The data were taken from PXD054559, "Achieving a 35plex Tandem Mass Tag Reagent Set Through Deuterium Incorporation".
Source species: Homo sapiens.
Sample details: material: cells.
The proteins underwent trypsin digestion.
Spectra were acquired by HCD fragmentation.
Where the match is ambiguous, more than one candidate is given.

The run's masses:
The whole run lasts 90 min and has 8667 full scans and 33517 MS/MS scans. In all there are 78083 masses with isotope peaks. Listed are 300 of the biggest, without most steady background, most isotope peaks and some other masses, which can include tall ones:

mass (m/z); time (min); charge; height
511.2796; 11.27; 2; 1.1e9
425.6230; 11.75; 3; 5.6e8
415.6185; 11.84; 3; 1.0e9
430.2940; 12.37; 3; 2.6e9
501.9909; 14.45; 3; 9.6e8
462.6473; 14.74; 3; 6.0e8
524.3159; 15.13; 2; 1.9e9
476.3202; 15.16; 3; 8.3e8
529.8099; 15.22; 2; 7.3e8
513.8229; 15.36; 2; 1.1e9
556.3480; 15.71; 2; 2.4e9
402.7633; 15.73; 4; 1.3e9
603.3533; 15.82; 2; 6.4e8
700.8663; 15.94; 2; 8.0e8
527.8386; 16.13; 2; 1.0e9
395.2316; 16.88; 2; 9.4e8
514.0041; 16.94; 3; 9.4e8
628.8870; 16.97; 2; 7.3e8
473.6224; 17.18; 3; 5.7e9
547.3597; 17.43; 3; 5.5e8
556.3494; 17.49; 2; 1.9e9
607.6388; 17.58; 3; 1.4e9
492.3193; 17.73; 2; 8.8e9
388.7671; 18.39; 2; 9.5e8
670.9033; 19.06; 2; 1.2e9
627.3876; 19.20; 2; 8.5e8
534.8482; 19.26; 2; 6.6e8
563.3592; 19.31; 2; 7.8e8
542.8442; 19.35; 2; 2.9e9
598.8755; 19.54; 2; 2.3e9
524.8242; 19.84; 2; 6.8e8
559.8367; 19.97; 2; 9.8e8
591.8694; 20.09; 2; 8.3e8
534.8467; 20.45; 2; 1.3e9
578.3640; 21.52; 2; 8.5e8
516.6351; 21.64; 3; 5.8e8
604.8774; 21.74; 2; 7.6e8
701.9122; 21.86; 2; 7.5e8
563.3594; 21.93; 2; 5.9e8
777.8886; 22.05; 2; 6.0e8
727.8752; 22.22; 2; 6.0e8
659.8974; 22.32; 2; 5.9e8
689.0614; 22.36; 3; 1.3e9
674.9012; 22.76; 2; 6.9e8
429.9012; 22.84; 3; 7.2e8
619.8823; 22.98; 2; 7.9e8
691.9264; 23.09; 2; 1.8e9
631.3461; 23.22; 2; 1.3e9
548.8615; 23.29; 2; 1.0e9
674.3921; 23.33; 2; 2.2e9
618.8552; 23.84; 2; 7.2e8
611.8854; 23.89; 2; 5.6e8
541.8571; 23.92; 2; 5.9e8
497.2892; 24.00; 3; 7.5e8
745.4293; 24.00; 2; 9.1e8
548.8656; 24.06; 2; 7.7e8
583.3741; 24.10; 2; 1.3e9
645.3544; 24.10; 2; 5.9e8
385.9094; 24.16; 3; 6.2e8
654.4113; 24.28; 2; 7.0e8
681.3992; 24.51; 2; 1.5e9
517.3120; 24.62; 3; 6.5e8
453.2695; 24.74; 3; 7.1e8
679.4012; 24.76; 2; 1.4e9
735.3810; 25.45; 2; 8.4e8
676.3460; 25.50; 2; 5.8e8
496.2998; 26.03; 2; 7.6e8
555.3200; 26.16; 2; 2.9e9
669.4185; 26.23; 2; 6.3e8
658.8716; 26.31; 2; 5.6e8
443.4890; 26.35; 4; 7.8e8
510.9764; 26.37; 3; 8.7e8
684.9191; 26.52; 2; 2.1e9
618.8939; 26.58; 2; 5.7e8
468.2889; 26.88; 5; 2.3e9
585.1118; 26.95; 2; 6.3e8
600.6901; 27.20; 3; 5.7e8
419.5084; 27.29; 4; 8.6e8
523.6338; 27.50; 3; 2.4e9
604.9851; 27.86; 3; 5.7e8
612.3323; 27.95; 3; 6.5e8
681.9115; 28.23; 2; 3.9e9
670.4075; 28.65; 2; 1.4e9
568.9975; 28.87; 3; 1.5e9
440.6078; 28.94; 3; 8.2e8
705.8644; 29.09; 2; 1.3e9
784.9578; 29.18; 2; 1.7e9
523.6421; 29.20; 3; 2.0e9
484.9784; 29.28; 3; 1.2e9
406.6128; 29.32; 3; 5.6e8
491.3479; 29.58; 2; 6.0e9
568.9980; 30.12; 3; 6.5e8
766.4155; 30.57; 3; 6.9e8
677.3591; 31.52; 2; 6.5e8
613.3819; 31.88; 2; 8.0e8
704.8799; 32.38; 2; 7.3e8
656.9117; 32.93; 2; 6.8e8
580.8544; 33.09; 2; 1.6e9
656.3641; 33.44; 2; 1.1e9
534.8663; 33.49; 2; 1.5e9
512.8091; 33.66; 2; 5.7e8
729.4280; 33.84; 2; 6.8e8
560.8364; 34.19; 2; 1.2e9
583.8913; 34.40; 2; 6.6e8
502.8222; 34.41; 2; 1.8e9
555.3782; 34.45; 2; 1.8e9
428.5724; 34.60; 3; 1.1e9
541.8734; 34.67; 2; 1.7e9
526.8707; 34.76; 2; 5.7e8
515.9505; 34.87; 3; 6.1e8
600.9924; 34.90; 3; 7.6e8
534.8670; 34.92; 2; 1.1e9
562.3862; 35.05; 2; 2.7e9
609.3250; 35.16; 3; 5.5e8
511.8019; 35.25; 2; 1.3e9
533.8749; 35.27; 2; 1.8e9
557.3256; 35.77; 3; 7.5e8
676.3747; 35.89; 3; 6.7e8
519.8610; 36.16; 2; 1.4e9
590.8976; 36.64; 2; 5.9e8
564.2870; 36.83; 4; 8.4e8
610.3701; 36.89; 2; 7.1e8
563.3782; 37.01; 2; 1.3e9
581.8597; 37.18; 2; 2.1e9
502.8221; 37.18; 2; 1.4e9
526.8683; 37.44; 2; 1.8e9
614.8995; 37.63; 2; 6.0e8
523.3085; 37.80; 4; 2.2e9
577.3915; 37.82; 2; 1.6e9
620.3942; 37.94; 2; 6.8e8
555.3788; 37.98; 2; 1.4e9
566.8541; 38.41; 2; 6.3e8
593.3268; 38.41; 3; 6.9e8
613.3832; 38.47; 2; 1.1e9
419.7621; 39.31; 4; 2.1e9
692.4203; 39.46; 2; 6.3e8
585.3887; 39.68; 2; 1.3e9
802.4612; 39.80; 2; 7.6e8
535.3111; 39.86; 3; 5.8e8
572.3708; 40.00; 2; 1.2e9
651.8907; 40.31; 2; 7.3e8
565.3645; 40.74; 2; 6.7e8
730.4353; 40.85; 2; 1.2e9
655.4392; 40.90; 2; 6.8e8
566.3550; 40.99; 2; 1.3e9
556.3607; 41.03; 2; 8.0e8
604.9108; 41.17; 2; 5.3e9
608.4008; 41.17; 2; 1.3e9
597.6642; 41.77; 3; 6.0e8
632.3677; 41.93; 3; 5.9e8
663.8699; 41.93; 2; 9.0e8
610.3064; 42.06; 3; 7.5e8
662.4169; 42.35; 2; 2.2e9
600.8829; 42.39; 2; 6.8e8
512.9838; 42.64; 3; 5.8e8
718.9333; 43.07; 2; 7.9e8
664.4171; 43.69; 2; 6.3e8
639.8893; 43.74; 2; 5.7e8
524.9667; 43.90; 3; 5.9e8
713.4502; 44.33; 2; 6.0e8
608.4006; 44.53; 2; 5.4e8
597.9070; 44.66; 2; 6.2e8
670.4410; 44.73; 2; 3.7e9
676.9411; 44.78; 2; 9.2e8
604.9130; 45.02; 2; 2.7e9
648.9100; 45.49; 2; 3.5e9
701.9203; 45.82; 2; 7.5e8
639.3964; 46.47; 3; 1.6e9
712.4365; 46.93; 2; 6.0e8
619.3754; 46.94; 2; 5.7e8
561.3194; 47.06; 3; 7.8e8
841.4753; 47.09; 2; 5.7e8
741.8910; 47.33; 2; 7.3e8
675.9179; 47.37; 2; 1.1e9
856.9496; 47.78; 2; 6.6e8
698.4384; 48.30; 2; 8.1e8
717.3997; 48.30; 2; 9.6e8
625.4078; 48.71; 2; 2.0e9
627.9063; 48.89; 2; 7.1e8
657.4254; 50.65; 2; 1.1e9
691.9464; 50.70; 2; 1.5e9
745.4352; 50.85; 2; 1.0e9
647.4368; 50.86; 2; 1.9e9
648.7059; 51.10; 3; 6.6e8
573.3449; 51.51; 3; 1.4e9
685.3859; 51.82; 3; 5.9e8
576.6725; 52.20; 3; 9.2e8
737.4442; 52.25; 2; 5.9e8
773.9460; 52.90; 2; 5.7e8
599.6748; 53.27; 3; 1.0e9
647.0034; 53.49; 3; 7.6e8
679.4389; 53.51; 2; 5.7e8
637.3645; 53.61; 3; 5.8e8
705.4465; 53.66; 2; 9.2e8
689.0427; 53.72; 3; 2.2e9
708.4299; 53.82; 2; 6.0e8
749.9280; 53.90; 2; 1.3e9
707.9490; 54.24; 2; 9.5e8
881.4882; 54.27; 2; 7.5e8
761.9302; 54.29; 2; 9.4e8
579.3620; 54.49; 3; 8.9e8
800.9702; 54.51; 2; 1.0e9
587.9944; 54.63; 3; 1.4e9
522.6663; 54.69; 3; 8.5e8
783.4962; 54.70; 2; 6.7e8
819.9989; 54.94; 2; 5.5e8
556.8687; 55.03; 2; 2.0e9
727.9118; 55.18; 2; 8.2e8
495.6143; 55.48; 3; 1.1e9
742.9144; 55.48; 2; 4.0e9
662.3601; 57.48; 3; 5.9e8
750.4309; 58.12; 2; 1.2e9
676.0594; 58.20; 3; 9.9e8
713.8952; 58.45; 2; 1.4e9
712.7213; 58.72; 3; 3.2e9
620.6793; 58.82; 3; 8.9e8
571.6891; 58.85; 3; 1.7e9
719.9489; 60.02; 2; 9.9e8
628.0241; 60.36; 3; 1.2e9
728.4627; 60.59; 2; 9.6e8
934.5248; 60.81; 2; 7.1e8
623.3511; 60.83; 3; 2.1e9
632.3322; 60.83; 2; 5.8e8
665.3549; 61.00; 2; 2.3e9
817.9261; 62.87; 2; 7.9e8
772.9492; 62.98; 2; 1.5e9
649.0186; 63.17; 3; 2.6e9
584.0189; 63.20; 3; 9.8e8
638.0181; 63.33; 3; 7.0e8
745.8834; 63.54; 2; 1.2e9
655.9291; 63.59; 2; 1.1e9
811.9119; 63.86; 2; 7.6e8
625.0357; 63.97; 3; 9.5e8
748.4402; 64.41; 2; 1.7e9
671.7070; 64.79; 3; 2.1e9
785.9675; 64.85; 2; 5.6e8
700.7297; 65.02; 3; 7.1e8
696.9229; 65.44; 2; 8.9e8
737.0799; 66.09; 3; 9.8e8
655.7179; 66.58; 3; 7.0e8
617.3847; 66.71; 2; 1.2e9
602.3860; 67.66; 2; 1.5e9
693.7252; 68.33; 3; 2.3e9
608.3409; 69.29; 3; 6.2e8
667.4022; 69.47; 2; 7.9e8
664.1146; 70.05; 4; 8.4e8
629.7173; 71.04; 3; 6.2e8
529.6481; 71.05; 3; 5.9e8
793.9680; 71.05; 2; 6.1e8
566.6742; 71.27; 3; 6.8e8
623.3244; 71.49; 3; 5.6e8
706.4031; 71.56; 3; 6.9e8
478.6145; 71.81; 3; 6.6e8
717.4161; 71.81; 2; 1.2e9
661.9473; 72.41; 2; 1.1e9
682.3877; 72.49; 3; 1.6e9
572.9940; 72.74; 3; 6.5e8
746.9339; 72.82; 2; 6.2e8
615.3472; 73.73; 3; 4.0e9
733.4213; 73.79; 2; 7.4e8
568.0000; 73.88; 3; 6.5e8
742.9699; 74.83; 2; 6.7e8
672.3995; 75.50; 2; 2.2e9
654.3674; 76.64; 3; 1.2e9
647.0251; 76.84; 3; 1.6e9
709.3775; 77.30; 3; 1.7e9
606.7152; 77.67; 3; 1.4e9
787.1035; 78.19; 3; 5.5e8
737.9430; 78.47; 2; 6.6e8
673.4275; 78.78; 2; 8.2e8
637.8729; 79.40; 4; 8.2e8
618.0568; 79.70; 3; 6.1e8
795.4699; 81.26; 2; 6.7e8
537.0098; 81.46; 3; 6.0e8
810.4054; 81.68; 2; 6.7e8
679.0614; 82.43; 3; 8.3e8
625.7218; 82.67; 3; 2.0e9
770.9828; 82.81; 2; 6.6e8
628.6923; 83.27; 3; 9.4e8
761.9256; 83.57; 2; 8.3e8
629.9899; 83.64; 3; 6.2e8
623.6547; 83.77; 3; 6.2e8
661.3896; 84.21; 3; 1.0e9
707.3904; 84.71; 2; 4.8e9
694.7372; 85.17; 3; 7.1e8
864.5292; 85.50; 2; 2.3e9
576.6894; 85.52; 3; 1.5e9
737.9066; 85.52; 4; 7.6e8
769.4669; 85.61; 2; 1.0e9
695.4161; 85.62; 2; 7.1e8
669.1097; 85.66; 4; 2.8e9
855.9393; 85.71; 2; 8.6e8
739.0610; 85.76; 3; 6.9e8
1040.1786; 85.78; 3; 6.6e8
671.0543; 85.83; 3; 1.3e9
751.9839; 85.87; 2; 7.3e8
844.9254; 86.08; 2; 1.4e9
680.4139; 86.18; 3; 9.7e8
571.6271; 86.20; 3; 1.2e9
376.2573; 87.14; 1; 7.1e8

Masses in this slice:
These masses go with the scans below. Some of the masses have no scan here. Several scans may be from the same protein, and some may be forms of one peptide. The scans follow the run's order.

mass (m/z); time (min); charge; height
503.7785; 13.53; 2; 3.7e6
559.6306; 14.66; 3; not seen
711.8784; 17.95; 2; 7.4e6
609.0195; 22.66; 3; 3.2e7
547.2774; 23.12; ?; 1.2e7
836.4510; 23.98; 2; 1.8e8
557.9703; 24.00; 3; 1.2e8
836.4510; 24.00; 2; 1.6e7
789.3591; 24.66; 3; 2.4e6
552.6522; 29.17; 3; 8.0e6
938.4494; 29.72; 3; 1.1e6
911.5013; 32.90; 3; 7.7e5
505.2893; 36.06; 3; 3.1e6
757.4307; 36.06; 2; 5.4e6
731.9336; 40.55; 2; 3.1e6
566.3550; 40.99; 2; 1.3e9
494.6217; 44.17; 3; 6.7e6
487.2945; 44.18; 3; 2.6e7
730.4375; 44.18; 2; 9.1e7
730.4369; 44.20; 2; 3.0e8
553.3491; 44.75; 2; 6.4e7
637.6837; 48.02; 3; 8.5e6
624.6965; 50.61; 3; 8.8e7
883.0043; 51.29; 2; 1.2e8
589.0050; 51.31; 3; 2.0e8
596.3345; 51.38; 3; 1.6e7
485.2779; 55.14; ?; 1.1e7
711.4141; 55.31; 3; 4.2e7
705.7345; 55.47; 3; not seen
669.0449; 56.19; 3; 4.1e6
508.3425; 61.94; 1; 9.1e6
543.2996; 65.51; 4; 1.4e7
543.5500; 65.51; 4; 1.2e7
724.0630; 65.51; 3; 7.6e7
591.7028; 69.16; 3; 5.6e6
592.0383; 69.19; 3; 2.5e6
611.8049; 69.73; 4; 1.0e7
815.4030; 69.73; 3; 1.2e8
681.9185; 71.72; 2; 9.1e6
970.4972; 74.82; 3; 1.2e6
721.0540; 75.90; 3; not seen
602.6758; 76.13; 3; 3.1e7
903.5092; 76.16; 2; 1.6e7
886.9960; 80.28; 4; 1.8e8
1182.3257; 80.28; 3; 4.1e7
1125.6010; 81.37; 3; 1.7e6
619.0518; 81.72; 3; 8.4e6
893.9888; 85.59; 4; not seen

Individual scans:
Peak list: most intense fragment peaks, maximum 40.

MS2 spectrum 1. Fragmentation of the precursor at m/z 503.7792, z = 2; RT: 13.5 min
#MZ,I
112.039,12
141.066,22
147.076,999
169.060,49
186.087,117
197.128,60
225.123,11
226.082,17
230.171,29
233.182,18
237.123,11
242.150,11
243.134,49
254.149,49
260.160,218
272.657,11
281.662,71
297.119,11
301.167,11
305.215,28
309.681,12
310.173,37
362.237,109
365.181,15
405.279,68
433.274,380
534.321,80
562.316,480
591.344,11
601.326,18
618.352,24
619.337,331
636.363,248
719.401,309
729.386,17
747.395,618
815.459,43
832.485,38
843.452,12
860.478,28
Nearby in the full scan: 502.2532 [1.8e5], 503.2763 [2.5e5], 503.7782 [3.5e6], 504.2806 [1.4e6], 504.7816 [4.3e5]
Candidate: (tmtpro)-GAEGQLQ [0.99]
Labelled peaks:
  147.08 y1
  747.40 b5
  562.32 b3
  433.27 b2
  619.34 b4
  719.40 a5
  260.16 y2
  186.09 internal-GQ
  362.24 b1
  534.32 a3
  405.28 a2
  243.13 y2-NH3
  832.49 a6
  305.22 intact tag
  860.48 b6
  601.33 b4-H2O
  729.39 b5-H2O
  843.45 b6-NH3
  242.15 y2-H2O
  591.34 a4

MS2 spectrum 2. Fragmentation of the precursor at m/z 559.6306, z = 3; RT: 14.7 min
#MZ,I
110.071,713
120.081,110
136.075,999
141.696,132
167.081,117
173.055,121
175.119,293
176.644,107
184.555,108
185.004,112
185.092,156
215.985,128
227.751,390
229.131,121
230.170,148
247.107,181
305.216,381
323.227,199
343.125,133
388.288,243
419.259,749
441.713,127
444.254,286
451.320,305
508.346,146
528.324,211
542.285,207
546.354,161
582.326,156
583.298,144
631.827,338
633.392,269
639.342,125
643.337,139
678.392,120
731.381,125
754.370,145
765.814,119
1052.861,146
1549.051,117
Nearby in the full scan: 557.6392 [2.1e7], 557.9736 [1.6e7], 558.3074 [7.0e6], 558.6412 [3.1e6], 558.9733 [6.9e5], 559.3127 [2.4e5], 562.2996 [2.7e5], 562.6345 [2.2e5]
Candidate: no reliable match

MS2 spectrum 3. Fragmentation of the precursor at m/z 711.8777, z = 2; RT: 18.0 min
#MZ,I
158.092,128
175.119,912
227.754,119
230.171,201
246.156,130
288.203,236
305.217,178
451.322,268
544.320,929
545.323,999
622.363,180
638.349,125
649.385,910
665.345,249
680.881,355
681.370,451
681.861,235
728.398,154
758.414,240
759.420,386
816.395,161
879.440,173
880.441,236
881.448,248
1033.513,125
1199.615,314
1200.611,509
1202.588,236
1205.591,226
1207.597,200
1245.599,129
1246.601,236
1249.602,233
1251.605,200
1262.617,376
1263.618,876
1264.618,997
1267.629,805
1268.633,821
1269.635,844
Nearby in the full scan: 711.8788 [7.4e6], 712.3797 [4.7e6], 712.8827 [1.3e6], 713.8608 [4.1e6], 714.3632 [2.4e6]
Candidate: (tmtpro)-SGTDVDAANLR [0.65]
Labelled peaks:
  544.32 y5
  175.12 y1
  665.35 b4
  758.41 y7
  288.20 y2
  305.22 intact tag
  879.44 b6
  158.09 y1-NH3

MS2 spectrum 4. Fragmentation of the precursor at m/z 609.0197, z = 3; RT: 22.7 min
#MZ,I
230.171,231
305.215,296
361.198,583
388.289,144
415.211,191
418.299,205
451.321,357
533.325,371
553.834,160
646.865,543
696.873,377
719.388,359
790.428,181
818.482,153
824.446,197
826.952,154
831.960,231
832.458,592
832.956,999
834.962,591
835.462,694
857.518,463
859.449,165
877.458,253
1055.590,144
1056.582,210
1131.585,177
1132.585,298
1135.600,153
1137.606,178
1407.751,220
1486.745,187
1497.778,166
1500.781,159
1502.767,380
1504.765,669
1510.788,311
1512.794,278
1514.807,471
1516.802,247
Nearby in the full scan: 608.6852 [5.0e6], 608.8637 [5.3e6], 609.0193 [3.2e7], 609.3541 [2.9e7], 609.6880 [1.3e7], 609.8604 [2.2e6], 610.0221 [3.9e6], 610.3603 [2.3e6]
Candidate: (tmtpro)-LDGEASINNRK(tmtpro) [0.99]
Labelled peaks:
  646.87 y9²⁺
  533.33 b2
  719.39 b4
  451.32 y1
  305.22 intact tag
  877.46 b6
  1407.75 y10
  418.30 b1
  790.43 b5
  859.45 b6-H2O
  553.83 y7²⁺
  818.48 y4-NH3

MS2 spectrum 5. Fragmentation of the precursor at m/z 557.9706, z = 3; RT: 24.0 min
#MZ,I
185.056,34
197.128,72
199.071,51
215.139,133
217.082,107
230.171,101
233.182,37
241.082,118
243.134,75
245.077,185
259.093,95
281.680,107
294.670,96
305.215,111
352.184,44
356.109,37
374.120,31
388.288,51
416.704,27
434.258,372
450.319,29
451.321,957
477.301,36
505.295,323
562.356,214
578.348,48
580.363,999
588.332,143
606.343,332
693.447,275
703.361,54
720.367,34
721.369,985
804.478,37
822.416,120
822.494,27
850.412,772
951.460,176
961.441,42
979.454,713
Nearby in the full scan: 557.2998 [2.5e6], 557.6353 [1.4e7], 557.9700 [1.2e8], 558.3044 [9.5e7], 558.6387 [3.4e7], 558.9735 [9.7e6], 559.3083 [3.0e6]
Candidate: (tmtpro)-EATDEELEK(tmtpro) [0.99]
Labelled peaks:
  580.36 y2
  721.37 b4
  451.32 y1
  850.41 b5
  979.45 b6
  434.26 b1
  606.34 b3
  505.30 b2
  693.45 y3
  562.36 y2-H2O
  245.08 internal-DE
  951.46 a6
  588.33 b3-H2O
  215.14 internal-EL-CO
  822.42 a5
  241.08 internal-EE-H2O
  305.22 intact tag
  217.08 internal-TD
  281.68 y2-H2O²⁺
  259.09 internal-EE
  243.13 internal-EL
  703.36 b4-H2O
  199.07 internal-TD-H2O
  578.35 a3
  961.44 b6-H2O
  356.11 internal-DEE-H2O
  804.48 y4-H2O
  477.30 a2
  374.12 internal-DEE
  822.49 y4

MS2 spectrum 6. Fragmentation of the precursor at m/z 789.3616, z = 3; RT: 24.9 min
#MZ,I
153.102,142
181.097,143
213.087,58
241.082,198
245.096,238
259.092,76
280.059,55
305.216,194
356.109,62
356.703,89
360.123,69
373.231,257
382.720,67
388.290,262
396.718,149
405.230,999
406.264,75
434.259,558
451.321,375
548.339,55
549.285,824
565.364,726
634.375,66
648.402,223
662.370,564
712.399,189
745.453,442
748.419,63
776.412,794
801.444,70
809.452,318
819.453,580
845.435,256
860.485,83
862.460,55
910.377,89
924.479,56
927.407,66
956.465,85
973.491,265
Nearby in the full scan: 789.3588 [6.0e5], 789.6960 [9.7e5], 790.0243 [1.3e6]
Candidate: (tmtpro)-EDLNC(triox)QEEEDPM(ox)NK(tmtpro) [0.90]
Labelled peaks:
  405.23 y4²⁺
  549.29 b2
  776.41 b4
  565.36 y2
  662.37 b3
  434.26 b1
  745.45 y4-CH4SO
  451.32 y1
  809.45 y4
  373.23 y4-CH4SO²⁺
  245.10 internal-PM(ox)
  648.40 y3-CH4SO
  241.08 internal-EE-H2O
  305.22 intact tag
  712.40 y3
  396.72 y4-NH3²⁺
  910.38 b5-NH3
  356.70 y3²⁺
  860.49 y5-CH4SO
  259.09 internal-EE
  406.26 a1
  360.12 internal-DPM(ox)
  927.41 b5
  634.38 a3
  748.42 a4
  213.09 internal-DP
  924.48 y5
  548.34 y2-NH3
  280.06 internal-C(triox)Q

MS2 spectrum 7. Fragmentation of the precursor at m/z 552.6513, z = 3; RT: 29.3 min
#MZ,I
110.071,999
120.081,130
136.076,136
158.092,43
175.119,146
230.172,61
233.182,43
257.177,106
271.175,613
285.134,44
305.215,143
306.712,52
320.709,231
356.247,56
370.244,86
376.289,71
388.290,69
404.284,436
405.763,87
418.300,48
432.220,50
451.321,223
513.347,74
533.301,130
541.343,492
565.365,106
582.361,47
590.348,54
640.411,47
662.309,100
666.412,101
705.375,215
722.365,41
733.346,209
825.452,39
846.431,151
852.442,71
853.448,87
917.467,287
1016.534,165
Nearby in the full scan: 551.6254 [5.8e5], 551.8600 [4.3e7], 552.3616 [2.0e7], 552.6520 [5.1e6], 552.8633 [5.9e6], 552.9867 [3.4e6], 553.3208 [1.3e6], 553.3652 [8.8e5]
Candidate: (tmtpro)-VHVVALATEQER [0.99]
Labelled peaks:
  110.07 imm(H)
  271.18 b2²⁺
  541.34 b2
  404.28 b1
  917.47 y8
  320.71 b3²⁺
  733.35 y6
  1016.53 y9
  846.43 y7
  175.12 y1
  305.22 intact tag
  662.31 y5
  405.76 b5²⁺
  370.24 b4²⁺
  513.35 a2
  376.29 a1
  432.22 y3
  640.41 b3
  158.09 y1-NH3

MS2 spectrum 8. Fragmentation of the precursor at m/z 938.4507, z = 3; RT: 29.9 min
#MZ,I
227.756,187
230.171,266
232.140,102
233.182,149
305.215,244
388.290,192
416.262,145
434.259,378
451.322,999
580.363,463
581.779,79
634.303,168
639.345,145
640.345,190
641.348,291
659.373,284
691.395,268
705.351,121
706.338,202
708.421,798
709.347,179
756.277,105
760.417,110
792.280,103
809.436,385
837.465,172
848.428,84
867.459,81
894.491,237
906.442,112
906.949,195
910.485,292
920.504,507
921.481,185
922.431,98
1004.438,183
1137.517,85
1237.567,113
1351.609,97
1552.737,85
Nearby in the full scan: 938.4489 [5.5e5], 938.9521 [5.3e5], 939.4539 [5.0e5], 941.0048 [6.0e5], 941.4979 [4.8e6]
Candidate: (tmtpro)-EPQTC(cam)NQVSLNTSQSESSDLAGR isolated at M+1 [0.90]
Labelled peaks:
  434.26 b1
  659.37 b3
  305.22 intact tag
  416.26 y4
  705.35 y7
  1237.57 y12
  760.42 b4
  232.14 y2
  1351.61 y13

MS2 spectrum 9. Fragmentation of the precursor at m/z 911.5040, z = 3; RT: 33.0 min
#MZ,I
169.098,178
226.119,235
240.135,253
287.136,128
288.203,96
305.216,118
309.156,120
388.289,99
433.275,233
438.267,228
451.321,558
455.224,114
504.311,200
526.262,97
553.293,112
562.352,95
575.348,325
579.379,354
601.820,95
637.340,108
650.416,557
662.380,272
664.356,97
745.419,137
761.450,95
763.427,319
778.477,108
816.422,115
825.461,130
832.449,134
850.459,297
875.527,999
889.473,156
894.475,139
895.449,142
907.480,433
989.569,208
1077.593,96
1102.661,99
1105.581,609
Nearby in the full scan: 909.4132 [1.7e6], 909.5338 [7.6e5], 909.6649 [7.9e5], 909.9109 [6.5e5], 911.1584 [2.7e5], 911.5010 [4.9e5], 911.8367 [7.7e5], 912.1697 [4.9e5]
Candidate: (tmtpro)-QAASTSGPTPAASQALNPQAQK(tmtpro) [0.99]
Labelled peaks:
  875.53 y5
  1105.58 b9
  451.32 y1
  650.42 y3
  907.48 b7
  579.38 y2
  575.35 b3
  763.43 b5
  850.46 b6
  662.38 b4
  240.14 internal-PAA
  226.12 internal-PQ
  433.28 b1
  438.27 y5²⁺
  989.57 y6
  504.31 b2
  169.10 internal-PA
  889.47 b7-H2O
  745.42 b5-H2O
  832.45 b6-H2O
  287.14 internal-ASQ
  305.22 intact tag
  455.22 internal-PAASQ
  778.48 y4
  1102.66 y7
  526.26 internal-PAASQA
  1077.59 a9
  562.35 y2-NH3
  761.45 y4-NH3

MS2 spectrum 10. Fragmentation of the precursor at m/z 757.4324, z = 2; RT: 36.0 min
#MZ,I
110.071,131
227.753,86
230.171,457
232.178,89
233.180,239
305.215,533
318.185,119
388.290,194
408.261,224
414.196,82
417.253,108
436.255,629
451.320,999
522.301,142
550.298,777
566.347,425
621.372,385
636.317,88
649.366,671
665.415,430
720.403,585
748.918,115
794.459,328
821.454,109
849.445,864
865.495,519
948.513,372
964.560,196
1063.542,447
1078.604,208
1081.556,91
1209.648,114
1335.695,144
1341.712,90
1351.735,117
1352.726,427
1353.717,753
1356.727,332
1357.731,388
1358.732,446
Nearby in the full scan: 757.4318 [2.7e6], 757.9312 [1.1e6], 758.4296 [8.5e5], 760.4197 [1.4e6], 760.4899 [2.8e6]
Candidate: (tmtpro)-MNVAEVDK(tmtpro) [0.99]
Labelled peaks:
  451.32 y1
  849.45 b5
  550.30 b2
  649.37 b3
  436.26 b1
  720.40 b4
  305.22 intact tag
  865.50 y5
  1063.54 b7
  665.42 y3
  566.35 y2
  621.37 a3
  948.51 b6
  794.46 y4
  408.26 a1
  1078.60 y7
  964.56 y6
  522.30 a2
  748.92 precursor-NH3²⁺
  821.45 a5
  414.20 internal-NVAE

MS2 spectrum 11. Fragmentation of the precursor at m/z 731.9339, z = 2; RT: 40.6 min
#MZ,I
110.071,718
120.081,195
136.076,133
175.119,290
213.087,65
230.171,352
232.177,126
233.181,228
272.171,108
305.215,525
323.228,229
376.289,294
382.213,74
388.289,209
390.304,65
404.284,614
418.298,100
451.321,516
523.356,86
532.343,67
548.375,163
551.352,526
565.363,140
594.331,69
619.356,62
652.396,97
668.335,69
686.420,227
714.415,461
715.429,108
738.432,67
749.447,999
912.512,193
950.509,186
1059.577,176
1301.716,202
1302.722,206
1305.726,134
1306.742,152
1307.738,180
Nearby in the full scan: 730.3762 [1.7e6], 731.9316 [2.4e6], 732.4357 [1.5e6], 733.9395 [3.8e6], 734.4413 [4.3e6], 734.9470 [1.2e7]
Candidate: (tmtpro)-VFYPSNK(tmtpro) [0.99]
Labelled peaks:
  749.45 y4
  404.28 b1
  551.35 b2
  305.22 intact tag
  451.32 y1
  714.42 b3
  376.29 a1
  686.42 a3
  120.08 imm(F)
  912.51 y5
  1059.58 y6
  565.36 y2
  136.08 imm(Y)
  652.40 y3
  523.36 a2

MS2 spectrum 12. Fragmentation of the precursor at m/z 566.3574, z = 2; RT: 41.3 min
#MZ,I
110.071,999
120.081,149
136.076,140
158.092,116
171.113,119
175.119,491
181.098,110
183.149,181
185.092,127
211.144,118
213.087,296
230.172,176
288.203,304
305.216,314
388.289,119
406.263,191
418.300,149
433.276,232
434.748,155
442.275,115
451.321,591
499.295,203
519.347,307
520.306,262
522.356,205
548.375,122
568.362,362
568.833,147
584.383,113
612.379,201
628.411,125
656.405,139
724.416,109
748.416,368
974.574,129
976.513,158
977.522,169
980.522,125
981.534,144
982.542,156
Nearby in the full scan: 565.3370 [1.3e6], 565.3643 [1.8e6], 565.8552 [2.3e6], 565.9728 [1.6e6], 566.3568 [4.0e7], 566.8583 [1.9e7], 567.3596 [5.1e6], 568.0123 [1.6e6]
Candidate: no peptide assigned

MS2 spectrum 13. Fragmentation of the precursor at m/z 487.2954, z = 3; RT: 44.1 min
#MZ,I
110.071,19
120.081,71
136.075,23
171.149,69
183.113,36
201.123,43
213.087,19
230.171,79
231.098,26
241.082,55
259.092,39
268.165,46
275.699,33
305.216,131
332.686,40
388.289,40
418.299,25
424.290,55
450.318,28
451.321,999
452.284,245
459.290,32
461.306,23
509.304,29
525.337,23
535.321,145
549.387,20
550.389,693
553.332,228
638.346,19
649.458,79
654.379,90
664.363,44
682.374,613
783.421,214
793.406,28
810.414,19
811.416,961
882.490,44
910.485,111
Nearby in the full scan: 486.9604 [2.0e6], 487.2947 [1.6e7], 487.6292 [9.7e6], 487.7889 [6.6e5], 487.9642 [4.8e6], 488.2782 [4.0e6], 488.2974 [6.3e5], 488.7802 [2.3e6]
Candidate: (tmtpro)-FTEEVVK(tmtpro) [0.99]
Labelled peaks:
  451.32 y1
  811.42 b4
  550.39 y2
  682.37 b3
  452.28 b1
  553.33 b2
  783.42 a4
  535.32 b2-H2O
  305.22 intact tag
  910.49 b5
  654.38 a3
  649.46 y3
  120.08 imm(F)
  424.29 a1
  241.08 internal-EE-H2O
  664.36 b3-H2O
  882.49 a5
  259.09 internal-EE
  275.70 y2²⁺
  793.41 b4-H2O
  231.10 internal-TE
  525.34 a2
  213.09 internal-TE-H2O

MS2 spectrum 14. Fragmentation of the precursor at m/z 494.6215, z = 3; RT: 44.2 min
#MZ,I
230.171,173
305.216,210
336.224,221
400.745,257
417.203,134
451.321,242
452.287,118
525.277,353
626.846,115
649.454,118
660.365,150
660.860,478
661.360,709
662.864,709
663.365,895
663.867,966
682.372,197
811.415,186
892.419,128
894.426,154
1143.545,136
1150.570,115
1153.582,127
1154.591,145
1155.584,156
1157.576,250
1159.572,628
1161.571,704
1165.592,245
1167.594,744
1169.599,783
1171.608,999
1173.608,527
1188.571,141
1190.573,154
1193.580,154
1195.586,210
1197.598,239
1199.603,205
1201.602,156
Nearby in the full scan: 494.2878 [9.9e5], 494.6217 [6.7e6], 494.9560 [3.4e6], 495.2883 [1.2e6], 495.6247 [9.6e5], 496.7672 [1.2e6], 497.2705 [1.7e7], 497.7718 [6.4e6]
Candidate: (tmtpro)-FTEEVVK(tmtpro) plus a sodium ion in place of a proton (+21.982 Da), site not determined [0.40]
Labelled peaks:
  400.75 y4²⁺
  451.32 y1
  305.22 intact tag
  682.37 b3
  452.29 b1
  649.45 y3

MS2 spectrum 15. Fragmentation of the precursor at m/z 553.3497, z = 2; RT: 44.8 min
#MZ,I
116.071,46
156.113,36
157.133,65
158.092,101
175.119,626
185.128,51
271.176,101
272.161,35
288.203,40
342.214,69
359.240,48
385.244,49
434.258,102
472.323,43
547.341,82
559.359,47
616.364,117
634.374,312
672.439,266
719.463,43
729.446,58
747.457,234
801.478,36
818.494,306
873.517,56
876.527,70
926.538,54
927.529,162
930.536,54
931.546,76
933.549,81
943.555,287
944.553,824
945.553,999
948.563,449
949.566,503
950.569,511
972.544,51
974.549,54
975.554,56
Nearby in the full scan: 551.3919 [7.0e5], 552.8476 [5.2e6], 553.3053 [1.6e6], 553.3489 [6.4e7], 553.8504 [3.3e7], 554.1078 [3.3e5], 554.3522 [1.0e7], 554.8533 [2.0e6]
Candidate: (tmtpro)-ELSIAIR [0.60]; (tmtpro)-EISLALR [0.35]
The I/L forms fit the peaks equally well.
Labelled peaks for the leading candidate:
  175.12 y1
  634.37 b3
  818.49 b5
  672.44 y6
  747.46 b4
  616.36 b3-H2O
  434.26 b1
  158.09 y1-NH3
  271.18 y2-NH3
  547.34 b2
  342.21 y3-NH3
  729.45 b4-H2O
  385.24 internal-LSIA
  359.24 y3
  559.36 y5
  719.46 a4
  472.32 y4
  288.20 y2
  272.16 internal-SIA

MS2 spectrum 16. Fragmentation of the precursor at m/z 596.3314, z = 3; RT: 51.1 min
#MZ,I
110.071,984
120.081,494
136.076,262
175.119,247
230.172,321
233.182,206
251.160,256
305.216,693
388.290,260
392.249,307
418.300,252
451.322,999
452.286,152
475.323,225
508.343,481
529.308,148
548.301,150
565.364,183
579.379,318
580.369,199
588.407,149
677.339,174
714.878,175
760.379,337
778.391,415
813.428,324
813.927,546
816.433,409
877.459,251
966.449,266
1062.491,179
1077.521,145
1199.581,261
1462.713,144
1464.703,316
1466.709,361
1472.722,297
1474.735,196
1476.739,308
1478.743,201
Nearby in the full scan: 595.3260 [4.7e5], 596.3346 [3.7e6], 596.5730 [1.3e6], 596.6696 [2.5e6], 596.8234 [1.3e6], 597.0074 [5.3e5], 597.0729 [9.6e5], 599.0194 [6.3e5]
Candidate: (tmtpro)-LGLPGDEVDNK(tmtpro) + a sodium ion in place of a proton (+21.982 Da) (site open) [0.90]
Labelled peaks:
  451.32 y1
  305.22 intact tag
  1199.58 y8
  418.30 b1
  475.32 b2
  565.36 y2
  588.41 b3

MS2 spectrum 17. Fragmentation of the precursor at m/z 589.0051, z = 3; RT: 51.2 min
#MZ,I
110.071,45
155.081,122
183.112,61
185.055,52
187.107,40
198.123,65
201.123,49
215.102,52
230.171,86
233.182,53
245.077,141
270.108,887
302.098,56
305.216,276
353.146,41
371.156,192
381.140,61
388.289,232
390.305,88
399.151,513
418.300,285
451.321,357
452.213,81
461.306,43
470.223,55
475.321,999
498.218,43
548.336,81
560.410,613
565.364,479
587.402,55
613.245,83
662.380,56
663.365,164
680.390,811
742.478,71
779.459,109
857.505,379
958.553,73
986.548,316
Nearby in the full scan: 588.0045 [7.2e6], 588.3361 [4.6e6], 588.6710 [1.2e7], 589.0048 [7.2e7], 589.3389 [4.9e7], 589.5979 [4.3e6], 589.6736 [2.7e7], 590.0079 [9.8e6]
Compared with scan 16, the neutral mass is about 21.98 Da lighter. The peaks in common include scan 16's b1, b2, y1 and y2.
Candidate: (tmtpro)-LGLPGDEVDNK(tmtpro) [0.99]
Labelled peaks:
  475.32 b2
  270.11 internal-PGD
  680.39 y3
  560.41 a3
  399.15 internal-PGDE
  565.36 y2
  857.51 b6
  451.32 y1
  986.55 b7
  418.30 b1
  305.22 intact tag
  663.37 y3-NH3
  245.08 internal-DE
  155.08 internal-PG
  779.46 y4
  390.31 a1
  613.25 internal-PGDEVD
  548.34 y2-NH3
  958.55 a7
  742.48 b5
  662.38 y3-H2O
  302.10 internal-GDE
  215.10 internal-VD
  498.22 internal-PGDEV
  187.11 internal-VD-CO

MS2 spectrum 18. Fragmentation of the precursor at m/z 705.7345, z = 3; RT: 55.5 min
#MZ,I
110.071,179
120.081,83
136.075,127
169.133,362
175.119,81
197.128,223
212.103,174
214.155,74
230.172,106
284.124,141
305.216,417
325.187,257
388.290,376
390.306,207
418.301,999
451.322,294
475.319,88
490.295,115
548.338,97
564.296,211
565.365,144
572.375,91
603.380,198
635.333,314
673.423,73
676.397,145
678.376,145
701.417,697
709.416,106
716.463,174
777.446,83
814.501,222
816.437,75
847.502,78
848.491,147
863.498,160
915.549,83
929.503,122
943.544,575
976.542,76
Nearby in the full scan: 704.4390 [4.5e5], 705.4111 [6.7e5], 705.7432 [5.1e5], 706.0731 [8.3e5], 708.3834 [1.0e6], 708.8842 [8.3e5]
Candidate: (tmtpro)-LPGELEPVQATQ(-nh3)NK(tmtpro) [0.60]; (tmtpro)-LPGELEPVQATQN(-nh3)K(tmtpro) [0.10]
Positional isomers that this scan does not fully resolve.
Labelled peaks for the leading candidate:
  418.30 b1
  701.42 b4
  943.54 b6
  305.22 intact tag
  169.13 internal-PV-CO
  451.32 y1
  325.19 internal-PVQ
  197.13 internal-PV
  814.50 b5
  390.31 a1
  676.40 y3
  565.37 y2
  284.12 internal-PGE
  548.34 y2-NH3
  572.38 b3
  777.45 y4
  915.55 a6
  976.54 y6
  673.42 a4

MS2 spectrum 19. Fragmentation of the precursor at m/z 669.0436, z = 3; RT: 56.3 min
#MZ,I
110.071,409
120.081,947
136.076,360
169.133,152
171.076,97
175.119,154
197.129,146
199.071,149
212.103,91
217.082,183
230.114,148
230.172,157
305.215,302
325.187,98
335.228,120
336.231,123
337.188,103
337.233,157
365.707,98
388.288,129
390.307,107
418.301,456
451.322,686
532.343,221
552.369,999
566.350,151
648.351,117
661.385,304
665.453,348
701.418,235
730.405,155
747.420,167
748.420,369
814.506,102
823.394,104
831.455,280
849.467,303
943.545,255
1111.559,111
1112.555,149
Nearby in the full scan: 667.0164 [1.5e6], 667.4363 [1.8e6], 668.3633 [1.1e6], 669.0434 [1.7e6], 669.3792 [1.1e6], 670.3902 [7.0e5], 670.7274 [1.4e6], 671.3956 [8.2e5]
Candidate: (tmtpro)-LNESTFDTQITK(tmtpro) [0.99]
Labelled peaks:
  552.37 y2
  120.08 imm(F)
  451.32 y1
  418.30 b1
  748.42 b4
  665.45 y3
  661.39 b3
  849.47 b5
  305.22 intact tag
  831.46 b5-H2O
  532.34 b2
  217.08 internal-ES
  730.41 b4-H2O
  199.07 internal-ES-H2O
  1112.56 b7+i
  230.11 internal-TQ
  1111.56 b7
  390.31 a1
  212.10 internal-TQ-H2O

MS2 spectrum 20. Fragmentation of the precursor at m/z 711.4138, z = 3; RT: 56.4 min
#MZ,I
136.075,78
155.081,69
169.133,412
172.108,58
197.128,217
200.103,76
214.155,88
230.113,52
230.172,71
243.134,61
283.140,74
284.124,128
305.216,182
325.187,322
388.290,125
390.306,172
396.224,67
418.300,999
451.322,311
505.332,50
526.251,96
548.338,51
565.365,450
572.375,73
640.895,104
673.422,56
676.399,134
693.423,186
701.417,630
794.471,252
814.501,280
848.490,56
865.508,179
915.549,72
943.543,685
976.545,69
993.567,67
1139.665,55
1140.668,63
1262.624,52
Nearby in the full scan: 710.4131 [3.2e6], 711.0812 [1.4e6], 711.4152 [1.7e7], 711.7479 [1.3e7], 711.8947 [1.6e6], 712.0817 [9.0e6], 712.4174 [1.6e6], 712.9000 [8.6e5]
Candidate: (tmtpro)-LPGELEPVQATQNK(tmtpro) [0.99]
Labelled peaks:
  418.30 b1
  943.54 b6
  701.42 b4
  565.37 y2
  169.13 internal-PV-CO
  325.19 internal-PVQ
  451.32 y1
  814.50 b5
  794.47 y4
  197.13 internal-PV
  693.42 y3
  305.22 intact tag
  865.51 y5
  390.31 a1
  676.40 y3-NH3
  284.12 internal-PGE
  526.25 internal-PGELE
  200.10 internal-QA
  572.38 b3
  915.55 a6
  976.55 y6-NH3
  155.08 internal-PG
  396.22 internal-PVQA
  993.57 y6
  1140.67 b8+i
  243.13 internal-EL
  172.11 internal-QA-CO
  848.49 y5-NH3
  673.42 a4
  1139.67 b8
  230.11 internal-TQ
  548.34 y2-NH3

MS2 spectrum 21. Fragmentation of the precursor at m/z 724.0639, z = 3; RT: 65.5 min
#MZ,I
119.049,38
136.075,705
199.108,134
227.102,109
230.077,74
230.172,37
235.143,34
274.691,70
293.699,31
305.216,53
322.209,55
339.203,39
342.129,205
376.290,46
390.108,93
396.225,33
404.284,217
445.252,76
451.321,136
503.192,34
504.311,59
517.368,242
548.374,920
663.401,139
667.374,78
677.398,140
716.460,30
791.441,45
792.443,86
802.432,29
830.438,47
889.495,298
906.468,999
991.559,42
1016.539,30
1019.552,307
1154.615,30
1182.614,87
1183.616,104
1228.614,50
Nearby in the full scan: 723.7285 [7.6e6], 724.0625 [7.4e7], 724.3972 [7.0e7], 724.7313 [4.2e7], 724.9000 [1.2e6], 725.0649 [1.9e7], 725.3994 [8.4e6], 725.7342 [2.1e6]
Candidate: (tmtpro)-VLC(cam)GGDIYVPEDPK(tmtpro) [0.99]
Labelled peaks:
  906.47 b6
  548.37 y2
  136.08 imm(Y)
  1019.55 b7
  889.50 y5
  517.37 b2
  404.28 b1
  342.13 internal-PED
  677.40 b3
  663.40 y3
  451.32 y1
  199.11 internal-PE-CO
  227.10 internal-PE
  1183.62 b8+i
  390.11 internal-C(cam)GGD
  1182.61 b8
  792.44 y4
  445.25 y5²⁺
  230.08 internal-GGD
  274.69 y2²⁺
  305.22 intact tag
  376.29 a1
  791.44 b5
  991.56 a7
  1154.62 a8

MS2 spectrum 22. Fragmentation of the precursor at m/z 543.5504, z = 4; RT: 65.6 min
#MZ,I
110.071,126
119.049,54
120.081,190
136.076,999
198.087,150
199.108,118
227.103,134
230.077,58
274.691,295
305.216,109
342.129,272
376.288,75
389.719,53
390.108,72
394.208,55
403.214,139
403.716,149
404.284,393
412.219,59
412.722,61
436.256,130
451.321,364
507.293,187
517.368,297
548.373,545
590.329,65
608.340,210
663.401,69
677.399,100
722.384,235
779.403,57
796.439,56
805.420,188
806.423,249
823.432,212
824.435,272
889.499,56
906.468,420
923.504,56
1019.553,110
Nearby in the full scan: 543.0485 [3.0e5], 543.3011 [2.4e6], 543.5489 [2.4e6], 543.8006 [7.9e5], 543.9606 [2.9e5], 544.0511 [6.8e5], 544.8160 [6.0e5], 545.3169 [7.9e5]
Candidate: (tmtpro)-VLC(cam)GGDIYVPEDPK(tmtpro) isolated at M+1 [0.99]
Labelled peaks:
  136.08 imm(Y)
  548.37 y2
  906.47 b6
  404.28 b1
  451.32 y1
  517.37 b2
  274.69 y2²⁺
  342.13 internal-PED
  227.10 internal-PE
  199.11 internal-PE-CO
  1019.55 b7
  305.22 intact tag
  677.40 b3
  376.29 a1
  390.11 internal-C(cam)GGD
  663.40 y3
  230.08 internal-GGD
  889.50 y5

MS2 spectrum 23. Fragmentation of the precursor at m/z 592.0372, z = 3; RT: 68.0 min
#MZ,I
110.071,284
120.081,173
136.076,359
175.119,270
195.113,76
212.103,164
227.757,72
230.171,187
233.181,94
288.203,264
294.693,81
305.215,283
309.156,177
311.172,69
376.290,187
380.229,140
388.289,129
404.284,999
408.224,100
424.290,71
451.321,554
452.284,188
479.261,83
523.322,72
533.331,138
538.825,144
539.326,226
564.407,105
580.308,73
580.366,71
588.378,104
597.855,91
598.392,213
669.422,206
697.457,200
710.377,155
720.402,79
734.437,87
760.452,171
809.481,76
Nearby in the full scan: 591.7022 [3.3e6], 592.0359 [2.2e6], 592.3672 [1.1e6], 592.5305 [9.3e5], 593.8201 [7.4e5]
Candidate: (tmtpro)-VPPVPPNVAFK(tmtpro) isolated at M+1 [0.99]
Labelled peaks:
  404.28 b1
  451.32 y1
  305.22 intact tag
  539.33 y7²⁺+i
  598.39 b3
  669.42 y3
  697.46 b4
  376.29 a1
  309.16 internal-PPN
  120.08 imm(F)
  538.83 y7²⁺
  408.22 internal-VPPN
  479.26 internal-PPNVA
  311.17 internal-PNV

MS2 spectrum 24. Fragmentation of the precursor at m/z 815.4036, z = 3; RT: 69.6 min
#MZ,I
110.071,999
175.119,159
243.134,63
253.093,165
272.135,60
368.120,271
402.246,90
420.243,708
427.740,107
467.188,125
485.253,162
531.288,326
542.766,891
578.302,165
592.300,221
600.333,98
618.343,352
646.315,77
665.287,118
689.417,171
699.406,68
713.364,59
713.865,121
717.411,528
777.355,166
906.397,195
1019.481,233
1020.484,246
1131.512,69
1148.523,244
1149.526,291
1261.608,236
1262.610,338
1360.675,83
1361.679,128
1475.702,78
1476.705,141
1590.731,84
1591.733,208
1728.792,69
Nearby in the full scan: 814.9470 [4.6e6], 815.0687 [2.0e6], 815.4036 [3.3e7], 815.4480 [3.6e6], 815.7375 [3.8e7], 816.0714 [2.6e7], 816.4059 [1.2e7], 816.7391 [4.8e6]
Candidate: (tmtpro)-DPTVHDDVLELEMDELNR [0.99]
Labelled peaks:
  110.07 imm(H)
  542.77 b7²⁺
  420.24 b1
  717.41 b4
  618.34 b3
  1262.61 y10+i
  531.29 y4
  1149.53 y9+i
  368.12 internal-HDD
  1020.48 y8+i
  1148.52 y9
  1261.61 y10
  1019.48 y8
  592.30 b8²⁺
  906.40 y7
  689.42 a4
  777.36 y6
  253.09 internal-HD
  485.25 b6²⁺
  175.12 y1
  1361.68 y11+i
  467.19 internal-VHDD
  665.29 internal-PTVHDD
  427.74 b5²⁺
  600.33 b3-H2O
  402.25 y3
  1590.73 y13
  1360.68 y11
  1475.70 y12
  646.32 y5
  699.41 b4-H2O
  243.13 internal-LE
  272.14 y2-NH3
  713.36 b10²⁺

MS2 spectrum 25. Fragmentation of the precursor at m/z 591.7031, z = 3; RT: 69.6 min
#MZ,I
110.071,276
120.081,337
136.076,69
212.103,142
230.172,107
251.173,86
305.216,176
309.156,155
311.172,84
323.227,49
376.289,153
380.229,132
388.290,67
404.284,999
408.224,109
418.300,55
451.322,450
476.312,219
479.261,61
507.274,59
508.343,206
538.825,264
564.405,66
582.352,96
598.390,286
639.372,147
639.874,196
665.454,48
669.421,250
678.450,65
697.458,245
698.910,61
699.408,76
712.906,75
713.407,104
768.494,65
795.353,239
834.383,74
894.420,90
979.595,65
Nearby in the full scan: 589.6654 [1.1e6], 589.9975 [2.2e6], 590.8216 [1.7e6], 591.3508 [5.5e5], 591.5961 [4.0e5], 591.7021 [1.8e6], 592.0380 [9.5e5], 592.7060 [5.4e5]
Candidate: (tmtpro)-VPPVPPNVAFK(tmtpro) [0.99]
Labelled peaks:
  404.28 b1
  451.32 y1
  120.08 imm(F)
  598.39 b3
  538.83 y7²⁺
  669.42 y3
  697.46 b4
  305.22 intact tag
  309.16 internal-PPN
  376.29 a1
  212.10 internal-PN
  408.22 internal-VPPN
  311.17 internal-PNV
  979.60 y6
  768.49 y4
  479.26 internal-PPNVA

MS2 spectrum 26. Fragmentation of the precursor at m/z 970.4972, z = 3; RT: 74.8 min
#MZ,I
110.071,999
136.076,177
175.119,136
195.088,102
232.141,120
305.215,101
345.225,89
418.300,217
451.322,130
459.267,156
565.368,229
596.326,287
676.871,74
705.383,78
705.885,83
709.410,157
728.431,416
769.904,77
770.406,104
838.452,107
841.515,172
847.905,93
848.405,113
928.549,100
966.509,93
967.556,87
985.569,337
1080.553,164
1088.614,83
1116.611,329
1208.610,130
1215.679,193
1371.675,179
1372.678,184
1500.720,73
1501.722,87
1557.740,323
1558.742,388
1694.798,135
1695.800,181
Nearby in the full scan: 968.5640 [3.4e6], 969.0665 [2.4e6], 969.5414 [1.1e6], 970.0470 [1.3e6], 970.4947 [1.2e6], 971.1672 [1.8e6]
Candidate: (tmtpro)-LFYLSGMVHGEYQNQEIHNLGR [0.99]
Labelled peaks:
  110.07 imm(H)
  728.43 b3
  1558.74 y13+i
  985.57 b6
  1116.61 b7
  1557.74 y13
  596.33 y5
  565.37 b2
  418.30 b1
  1215.68 b8
  1372.68 y11+i
  1695.80 y14+i
  1371.68 y11
  136.08 imm(Y)
  841.52 b4
  1080.55 y9
  709.41 y6
  459.27 y4
  175.12 y1
  1694.80 y14
  1208.61 y10
  232.14 y2
  848.41 y14²⁺+i
  838.45 y7
  770.41 b11²⁺+i
  195.09 internal-HG
  305.22 intact tag
  928.55 b5
  966.51 y8
  847.91 y14²⁺
  345.23 y3
  967.56 b6-H2O
  1501.72 y12+i
  1088.61 a7
  705.89 b10²⁺+i
  705.38 b10²⁺
  769.90 b11²⁺
  676.87 b9²⁺
  1500.72 y12

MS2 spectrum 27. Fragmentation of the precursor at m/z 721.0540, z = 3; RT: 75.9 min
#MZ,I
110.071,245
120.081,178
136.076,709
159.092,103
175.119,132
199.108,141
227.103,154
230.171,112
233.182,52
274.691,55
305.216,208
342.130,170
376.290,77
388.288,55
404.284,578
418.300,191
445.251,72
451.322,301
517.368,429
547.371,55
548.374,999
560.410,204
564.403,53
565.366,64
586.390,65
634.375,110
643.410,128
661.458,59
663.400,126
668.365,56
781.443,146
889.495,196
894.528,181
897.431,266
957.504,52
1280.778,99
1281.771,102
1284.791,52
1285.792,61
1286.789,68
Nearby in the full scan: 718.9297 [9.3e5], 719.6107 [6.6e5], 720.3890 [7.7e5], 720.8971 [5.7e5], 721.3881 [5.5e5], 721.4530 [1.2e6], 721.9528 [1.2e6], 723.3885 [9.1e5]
Against scan 21, this peptide measures about 9.03 Da lighter. Shared peaks include that scan's b1, b2, y1, y2, y2²⁺, y3, y5 and y5²⁺. Moved by the same mass: scan 21's b3 to 668.37, b6 to 897.43.
Candidate: (tmtpro)-VLC(triox)GGDIYVPEDPK(tmtpro) [0.90]
Labelled peaks:
  548.37 y2
  136.08 imm(Y)
  404.28 b1
  517.37 b2
  451.32 y1
  897.43 b6
  305.22 intact tag
  889.50 y5
  342.13 internal-PED
  227.10 internal-PE
  199.11 internal-PE-CO
  663.40 y3
  376.29 a1
  445.25 y5²⁺
  668.37 b3
  274.69 y2²⁺

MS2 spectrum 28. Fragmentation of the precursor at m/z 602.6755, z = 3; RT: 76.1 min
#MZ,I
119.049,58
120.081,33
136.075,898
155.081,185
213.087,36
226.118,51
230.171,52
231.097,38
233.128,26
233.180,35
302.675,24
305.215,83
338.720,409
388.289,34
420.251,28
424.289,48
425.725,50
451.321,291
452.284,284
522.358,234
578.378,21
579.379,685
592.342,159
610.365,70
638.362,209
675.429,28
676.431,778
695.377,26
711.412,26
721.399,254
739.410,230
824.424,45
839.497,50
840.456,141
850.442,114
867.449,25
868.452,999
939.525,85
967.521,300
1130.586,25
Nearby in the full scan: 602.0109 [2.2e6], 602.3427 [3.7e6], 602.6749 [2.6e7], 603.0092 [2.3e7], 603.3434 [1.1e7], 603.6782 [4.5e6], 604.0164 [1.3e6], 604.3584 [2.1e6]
Candidate: (tmtpro)-FWTEVYPGAK(tmtpro) [0.99]
Labelled peaks:
  868.45 b4
  136.08 imm(Y)
  676.43 y4
  579.38 y3
  338.72 y4²⁺
  967.52 b5
  451.32 y1
  452.28 b1
  721.40 b3-H2O
  522.36 y2
  739.41 b3
  638.36 b2
  155.08 internal-PG
  840.46 a4
  850.44 b4-H2O
  939.53 a5
  305.22 intact tag
  610.37 a2
  226.12 internal-PGA
  839.50 y5
  424.29 a1
  231.10 internal-TE
  213.09 internal-TE-H2O
  120.08 imm(F)
  420.25 y5²⁺
  711.41 a3
  1130.59 b6

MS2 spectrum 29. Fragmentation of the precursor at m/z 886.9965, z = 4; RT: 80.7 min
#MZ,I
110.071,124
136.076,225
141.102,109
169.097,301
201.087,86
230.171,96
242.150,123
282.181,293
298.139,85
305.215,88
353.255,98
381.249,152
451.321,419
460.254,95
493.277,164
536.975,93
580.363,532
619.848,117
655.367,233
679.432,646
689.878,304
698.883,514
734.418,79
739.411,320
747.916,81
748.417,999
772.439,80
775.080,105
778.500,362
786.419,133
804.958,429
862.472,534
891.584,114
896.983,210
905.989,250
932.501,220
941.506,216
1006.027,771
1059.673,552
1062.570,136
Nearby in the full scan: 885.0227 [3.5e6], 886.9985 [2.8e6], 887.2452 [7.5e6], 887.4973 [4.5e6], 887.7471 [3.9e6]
Candidate: (tmtpro)-K(tmtpro)EEENASVIDSAELQAYPALVVEK(tmtpro) [0.99]
Labelled peaks:
  748.42 b8²⁺
  1006.03 b13²⁺
  679.43 y3
  1059.67 y7
  862.47 b10²⁺
  580.36 y2
  698.88 b7²⁺
  804.96 b9²⁺
  451.32 y1
  778.50 y4
  739.41 b8-H2O²⁺
  689.88 b7-H2O²⁺
  169.10 internal-PA
  282.18 internal-PAL
  905.99 b11²⁺
  655.37 b6²⁺
  136.08 imm(Y)
  932.50 b12-H2O²⁺
  941.51 b12²⁺
  896.98 b11-H2O²⁺
  381.25 internal-PALV
  1062.57 b14²⁺
  242.15 internal-LQ
  619.85 b5²⁺
  891.58 y5
  141.10 internal-PA-CO
  305.22 intact tag
  201.09 internal-AE

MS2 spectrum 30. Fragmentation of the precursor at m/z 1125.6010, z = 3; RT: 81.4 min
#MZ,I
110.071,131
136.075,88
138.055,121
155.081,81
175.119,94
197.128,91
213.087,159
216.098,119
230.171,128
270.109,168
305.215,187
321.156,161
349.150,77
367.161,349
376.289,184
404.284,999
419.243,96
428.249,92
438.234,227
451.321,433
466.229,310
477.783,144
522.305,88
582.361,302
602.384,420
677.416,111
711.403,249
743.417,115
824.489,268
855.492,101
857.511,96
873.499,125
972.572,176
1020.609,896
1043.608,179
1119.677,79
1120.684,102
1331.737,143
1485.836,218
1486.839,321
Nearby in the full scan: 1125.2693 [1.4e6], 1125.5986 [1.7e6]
Candidate: (tmtpro)-VPTPSSVASAETNSQQPGPDVPVLEMK(tmtpro) isolated at M+1 [0.95]
Labelled peaks:
  404.28 b1
  1020.61 y6
  451.32 y1
  602.38 b3
  367.16 internal-PGPD
  1486.84 y11+i
  466.23 internal-PGPDV
  582.36 y2
  824.49 y4
  711.40 y3
  1485.84 y11
  305.22 intact tag
  376.29 a1
  1043.61 b8
  972.57 b7
  270.11 internal-GPD
  213.09 internal-PD
  873.50 b6
  216.10 internal-TN
  743.42 y11²⁺
  1120.68 y7+i
  855.49 b6-H2O
  197.13 internal-VP
  155.08 internal-PG
  1119.68 y7

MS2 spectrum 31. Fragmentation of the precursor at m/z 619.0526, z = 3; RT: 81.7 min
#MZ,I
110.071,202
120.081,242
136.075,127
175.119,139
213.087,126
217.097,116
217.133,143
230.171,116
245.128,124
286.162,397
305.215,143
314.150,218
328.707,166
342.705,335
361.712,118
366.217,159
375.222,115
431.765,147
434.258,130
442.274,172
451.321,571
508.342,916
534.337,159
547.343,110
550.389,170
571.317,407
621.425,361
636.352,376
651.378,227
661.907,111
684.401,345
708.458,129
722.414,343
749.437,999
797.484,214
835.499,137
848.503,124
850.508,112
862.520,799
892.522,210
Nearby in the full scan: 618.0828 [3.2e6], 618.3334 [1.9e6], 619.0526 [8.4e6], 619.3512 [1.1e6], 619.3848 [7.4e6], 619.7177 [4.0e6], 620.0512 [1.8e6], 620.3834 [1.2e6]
Candidate: (tmtpro)-ETTLLLATSLGK(tmtpro) [0.99]
Labelled peaks:
  749.44 b4
  508.34 y2
  862.52 b5
  451.32 y1
  636.35 b3
  621.43 y3
  431.77 y6-H2O²⁺
  305.22 intact tag
  434.26 b1
  708.46 y4

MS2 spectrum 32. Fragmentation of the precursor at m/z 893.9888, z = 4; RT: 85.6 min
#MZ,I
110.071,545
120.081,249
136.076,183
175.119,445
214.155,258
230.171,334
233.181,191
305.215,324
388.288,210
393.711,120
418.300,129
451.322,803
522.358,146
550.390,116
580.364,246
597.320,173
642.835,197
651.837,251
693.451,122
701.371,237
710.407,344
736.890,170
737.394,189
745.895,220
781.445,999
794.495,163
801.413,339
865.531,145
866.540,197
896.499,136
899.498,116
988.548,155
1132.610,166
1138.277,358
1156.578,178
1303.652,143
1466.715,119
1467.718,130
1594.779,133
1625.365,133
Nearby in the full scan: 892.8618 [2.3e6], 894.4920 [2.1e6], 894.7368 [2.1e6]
Candidate: (tmtpro)-NAEMHK(tmtpro)NK(tmtpro)LQYFMEQFYGIIR [0.90]
Labelled peaks:
  110.07 imm(H)
  175.12 y1
  305.22 intact tag
  120.08 imm(F)
  136.08 imm(Y)
  1156.58 y9
  1303.65 y10
  896.50 y7
  1594.78 y12
  1467.72 y11+i
  1466.72 y11

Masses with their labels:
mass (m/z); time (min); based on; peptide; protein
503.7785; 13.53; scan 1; (tmtpro)-GAEGQLQ; BMS1
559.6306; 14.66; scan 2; unassigned; -
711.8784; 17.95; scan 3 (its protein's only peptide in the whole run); (tmtpro)-SGTDVDAANLR (uncertain); CASP3, if the peptide is right (rests on one peptide)
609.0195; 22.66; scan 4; (tmtpro)-LDGEASINNRK(tmtpro); AHSA1
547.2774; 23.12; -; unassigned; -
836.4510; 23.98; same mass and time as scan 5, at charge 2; (tmtpro)-EATDEELEK(tmtpro); CUL4B
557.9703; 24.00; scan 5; (tmtpro)-EATDEELEK(tmtpro); CUL4B
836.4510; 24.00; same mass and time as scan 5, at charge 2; (tmtpro)-EATDEELEK(tmtpro); CUL4B
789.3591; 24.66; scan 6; (tmtpro)-EDLNC(triox)QEEEDPM(ox)NK(tmtpro); EIF3G
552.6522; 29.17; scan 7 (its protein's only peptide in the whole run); (tmtpro)-VHVVALATEQER; ATG101 (rests on one peptide)
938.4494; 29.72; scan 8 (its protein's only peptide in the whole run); (tmtpro)-EPQTC(cam)NQVSLNTSQSESSDLAGR isolated at M+1; BLTP3B (rests on one peptide)
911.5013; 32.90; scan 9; (tmtpro)-QAASTSGPTPAASQALNPQAQK(tmtpro); CREBBP
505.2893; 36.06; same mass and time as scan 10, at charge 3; (tmtpro)-MNVAEVDK(tmtpro); RPS21
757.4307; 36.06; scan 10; (tmtpro)-MNVAEVDK(tmtpro); RPS21
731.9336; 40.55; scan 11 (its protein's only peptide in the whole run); (tmtpro)-VFYPSNK(tmtpro); POLE2 (rests on one peptide)
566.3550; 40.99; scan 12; unassigned; -
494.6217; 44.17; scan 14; (tmtpro)-FTEEVVK(tmtpro) plus a sodium ion in place of a proton (+21.982 Da), site not determined (only a guess); ALDH9A1, if the peptide is right
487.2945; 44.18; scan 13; (tmtpro)-FTEEVVK(tmtpro); ALDH9A1
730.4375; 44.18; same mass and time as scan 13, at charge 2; (tmtpro)-FTEEVVK(tmtpro); ALDH9A1
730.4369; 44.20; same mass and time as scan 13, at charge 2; (tmtpro)-FTEEVVK(tmtpro); ALDH9A1
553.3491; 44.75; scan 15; (tmtpro)-ELSIAIR (I or L uncertain); PRKDC (or a close relative)
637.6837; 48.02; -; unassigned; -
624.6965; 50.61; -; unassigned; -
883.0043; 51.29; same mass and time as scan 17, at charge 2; (tmtpro)-LGLPGDEVDNK(tmtpro); PRKDC
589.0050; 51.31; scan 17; (tmtpro)-LGLPGDEVDNK(tmtpro); PRKDC
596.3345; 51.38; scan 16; (tmtpro)-LGLPGDEVDNK(tmtpro) and a sodium ion in place of a proton (+21.982 Da), position not fixed by the fragments; PRKDC
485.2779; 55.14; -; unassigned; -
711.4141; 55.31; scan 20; (tmtpro)-LPGELEPVQATQNK(tmtpro); EIF3G
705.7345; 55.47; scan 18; (tmtpro)-LPGELEPVQATQ(-nh3)NK(tmtpro) (uncertain); EIF3G, if the peptide is right
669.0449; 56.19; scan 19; (tmtpro)-LNESTFDTQITK(tmtpro); PRKDC
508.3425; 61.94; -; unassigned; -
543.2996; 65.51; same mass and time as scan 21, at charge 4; (tmtpro)-VLC(cam)GGDIYVPEDPK(tmtpro); ALDH9A1
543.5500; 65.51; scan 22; (tmtpro)-VLC(cam)GGDIYVPEDPK(tmtpro) isolated at M+1; ALDH9A1
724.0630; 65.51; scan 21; (tmtpro)-VLC(cam)GGDIYVPEDPK(tmtpro); ALDH9A1
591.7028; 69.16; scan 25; (tmtpro)-VPPVPPNVAFK(tmtpro); MTF2
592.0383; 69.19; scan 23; (tmtpro)-VPPVPPNVAFK(tmtpro) isolated at M+1; MTF2
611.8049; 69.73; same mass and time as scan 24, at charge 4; (tmtpro)-DPTVHDDVLELEMDELNR; PRKDC
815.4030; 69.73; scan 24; (tmtpro)-DPTVHDDVLELEMDELNR; PRKDC
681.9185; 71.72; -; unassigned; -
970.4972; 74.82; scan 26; (tmtpro)-LFYLSGMVHGEYQNQEIHNLGR; BMS1
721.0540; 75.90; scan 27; (tmtpro)-VLC(triox)GGDIYVPEDPK(tmtpro); ALDH9A1
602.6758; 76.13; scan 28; (tmtpro)-FWTEVYPGAK(tmtpro); BMS1
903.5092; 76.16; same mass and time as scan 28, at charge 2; (tmtpro)-FWTEVYPGAK(tmtpro); BMS1
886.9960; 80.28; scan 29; (tmtpro)-K(tmtpro)EEENASVIDSAELQAYPALVVEK(tmtpro); PRKDC
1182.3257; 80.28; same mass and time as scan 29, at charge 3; (tmtpro)-K(tmtpro)EEENASVIDSAELQAYPALVVEK(tmtpro); PRKDC
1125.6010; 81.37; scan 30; (tmtpro)-VPTPSSVASAETNSQQPGPDVPVLEMK(tmtpro) isolated at M+1; CREBBP
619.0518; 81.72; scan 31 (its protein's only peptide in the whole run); (tmtpro)-ETTLLLATSLGK(tmtpro); MARF1 (rests on one peptide)
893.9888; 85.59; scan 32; (tmtpro)-NAEMHK(tmtpro)NK(tmtpro)LQYFMEQFYGIIR; PRKDC

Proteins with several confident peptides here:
- Scans 1, 26 and 28: 3 peptides of Ribosome biogenesis protein BMS1 homolog (BMS1, Q14692). These scans cover residues 206-237 and 1276-1282 of its 1282 residues.
- Scans 6 and 20: 2 peptides of Eukaryotic translation initiation factor 3 subunit G (EIF3G, O75821). These scans cover residues 135-148 and 196-209 of its 320 residues. Scan 18 may belong here too.
- Scans 9 and 30: 2 peptides of CREB-binding protein (CREBBP, Q92793). These scans cover residues 136-157 and 972-998 of its 2442 residues.
- Scans 13, 21, 22 and 27: 2 peptides of 4-trimethylaminobutyraldehyde dehydrogenase (ALDH9A1, P49189). These scans cover residues 304-310 and 353-366 of its 494 residues. Scan 14 may belong here too.
- Scans 15, 16, 17, 19, 24, 29 and 32: 6 peptides of DNA-dependent protein kinase catalytic subunit (PRKDC, P78527). These scans cover residues 330-350, 358-364, 1858-1869, 2073-2090, 2705-2715 and 3426-3449 of its 4128 residues. 1 of the peptides could also come from a close relative.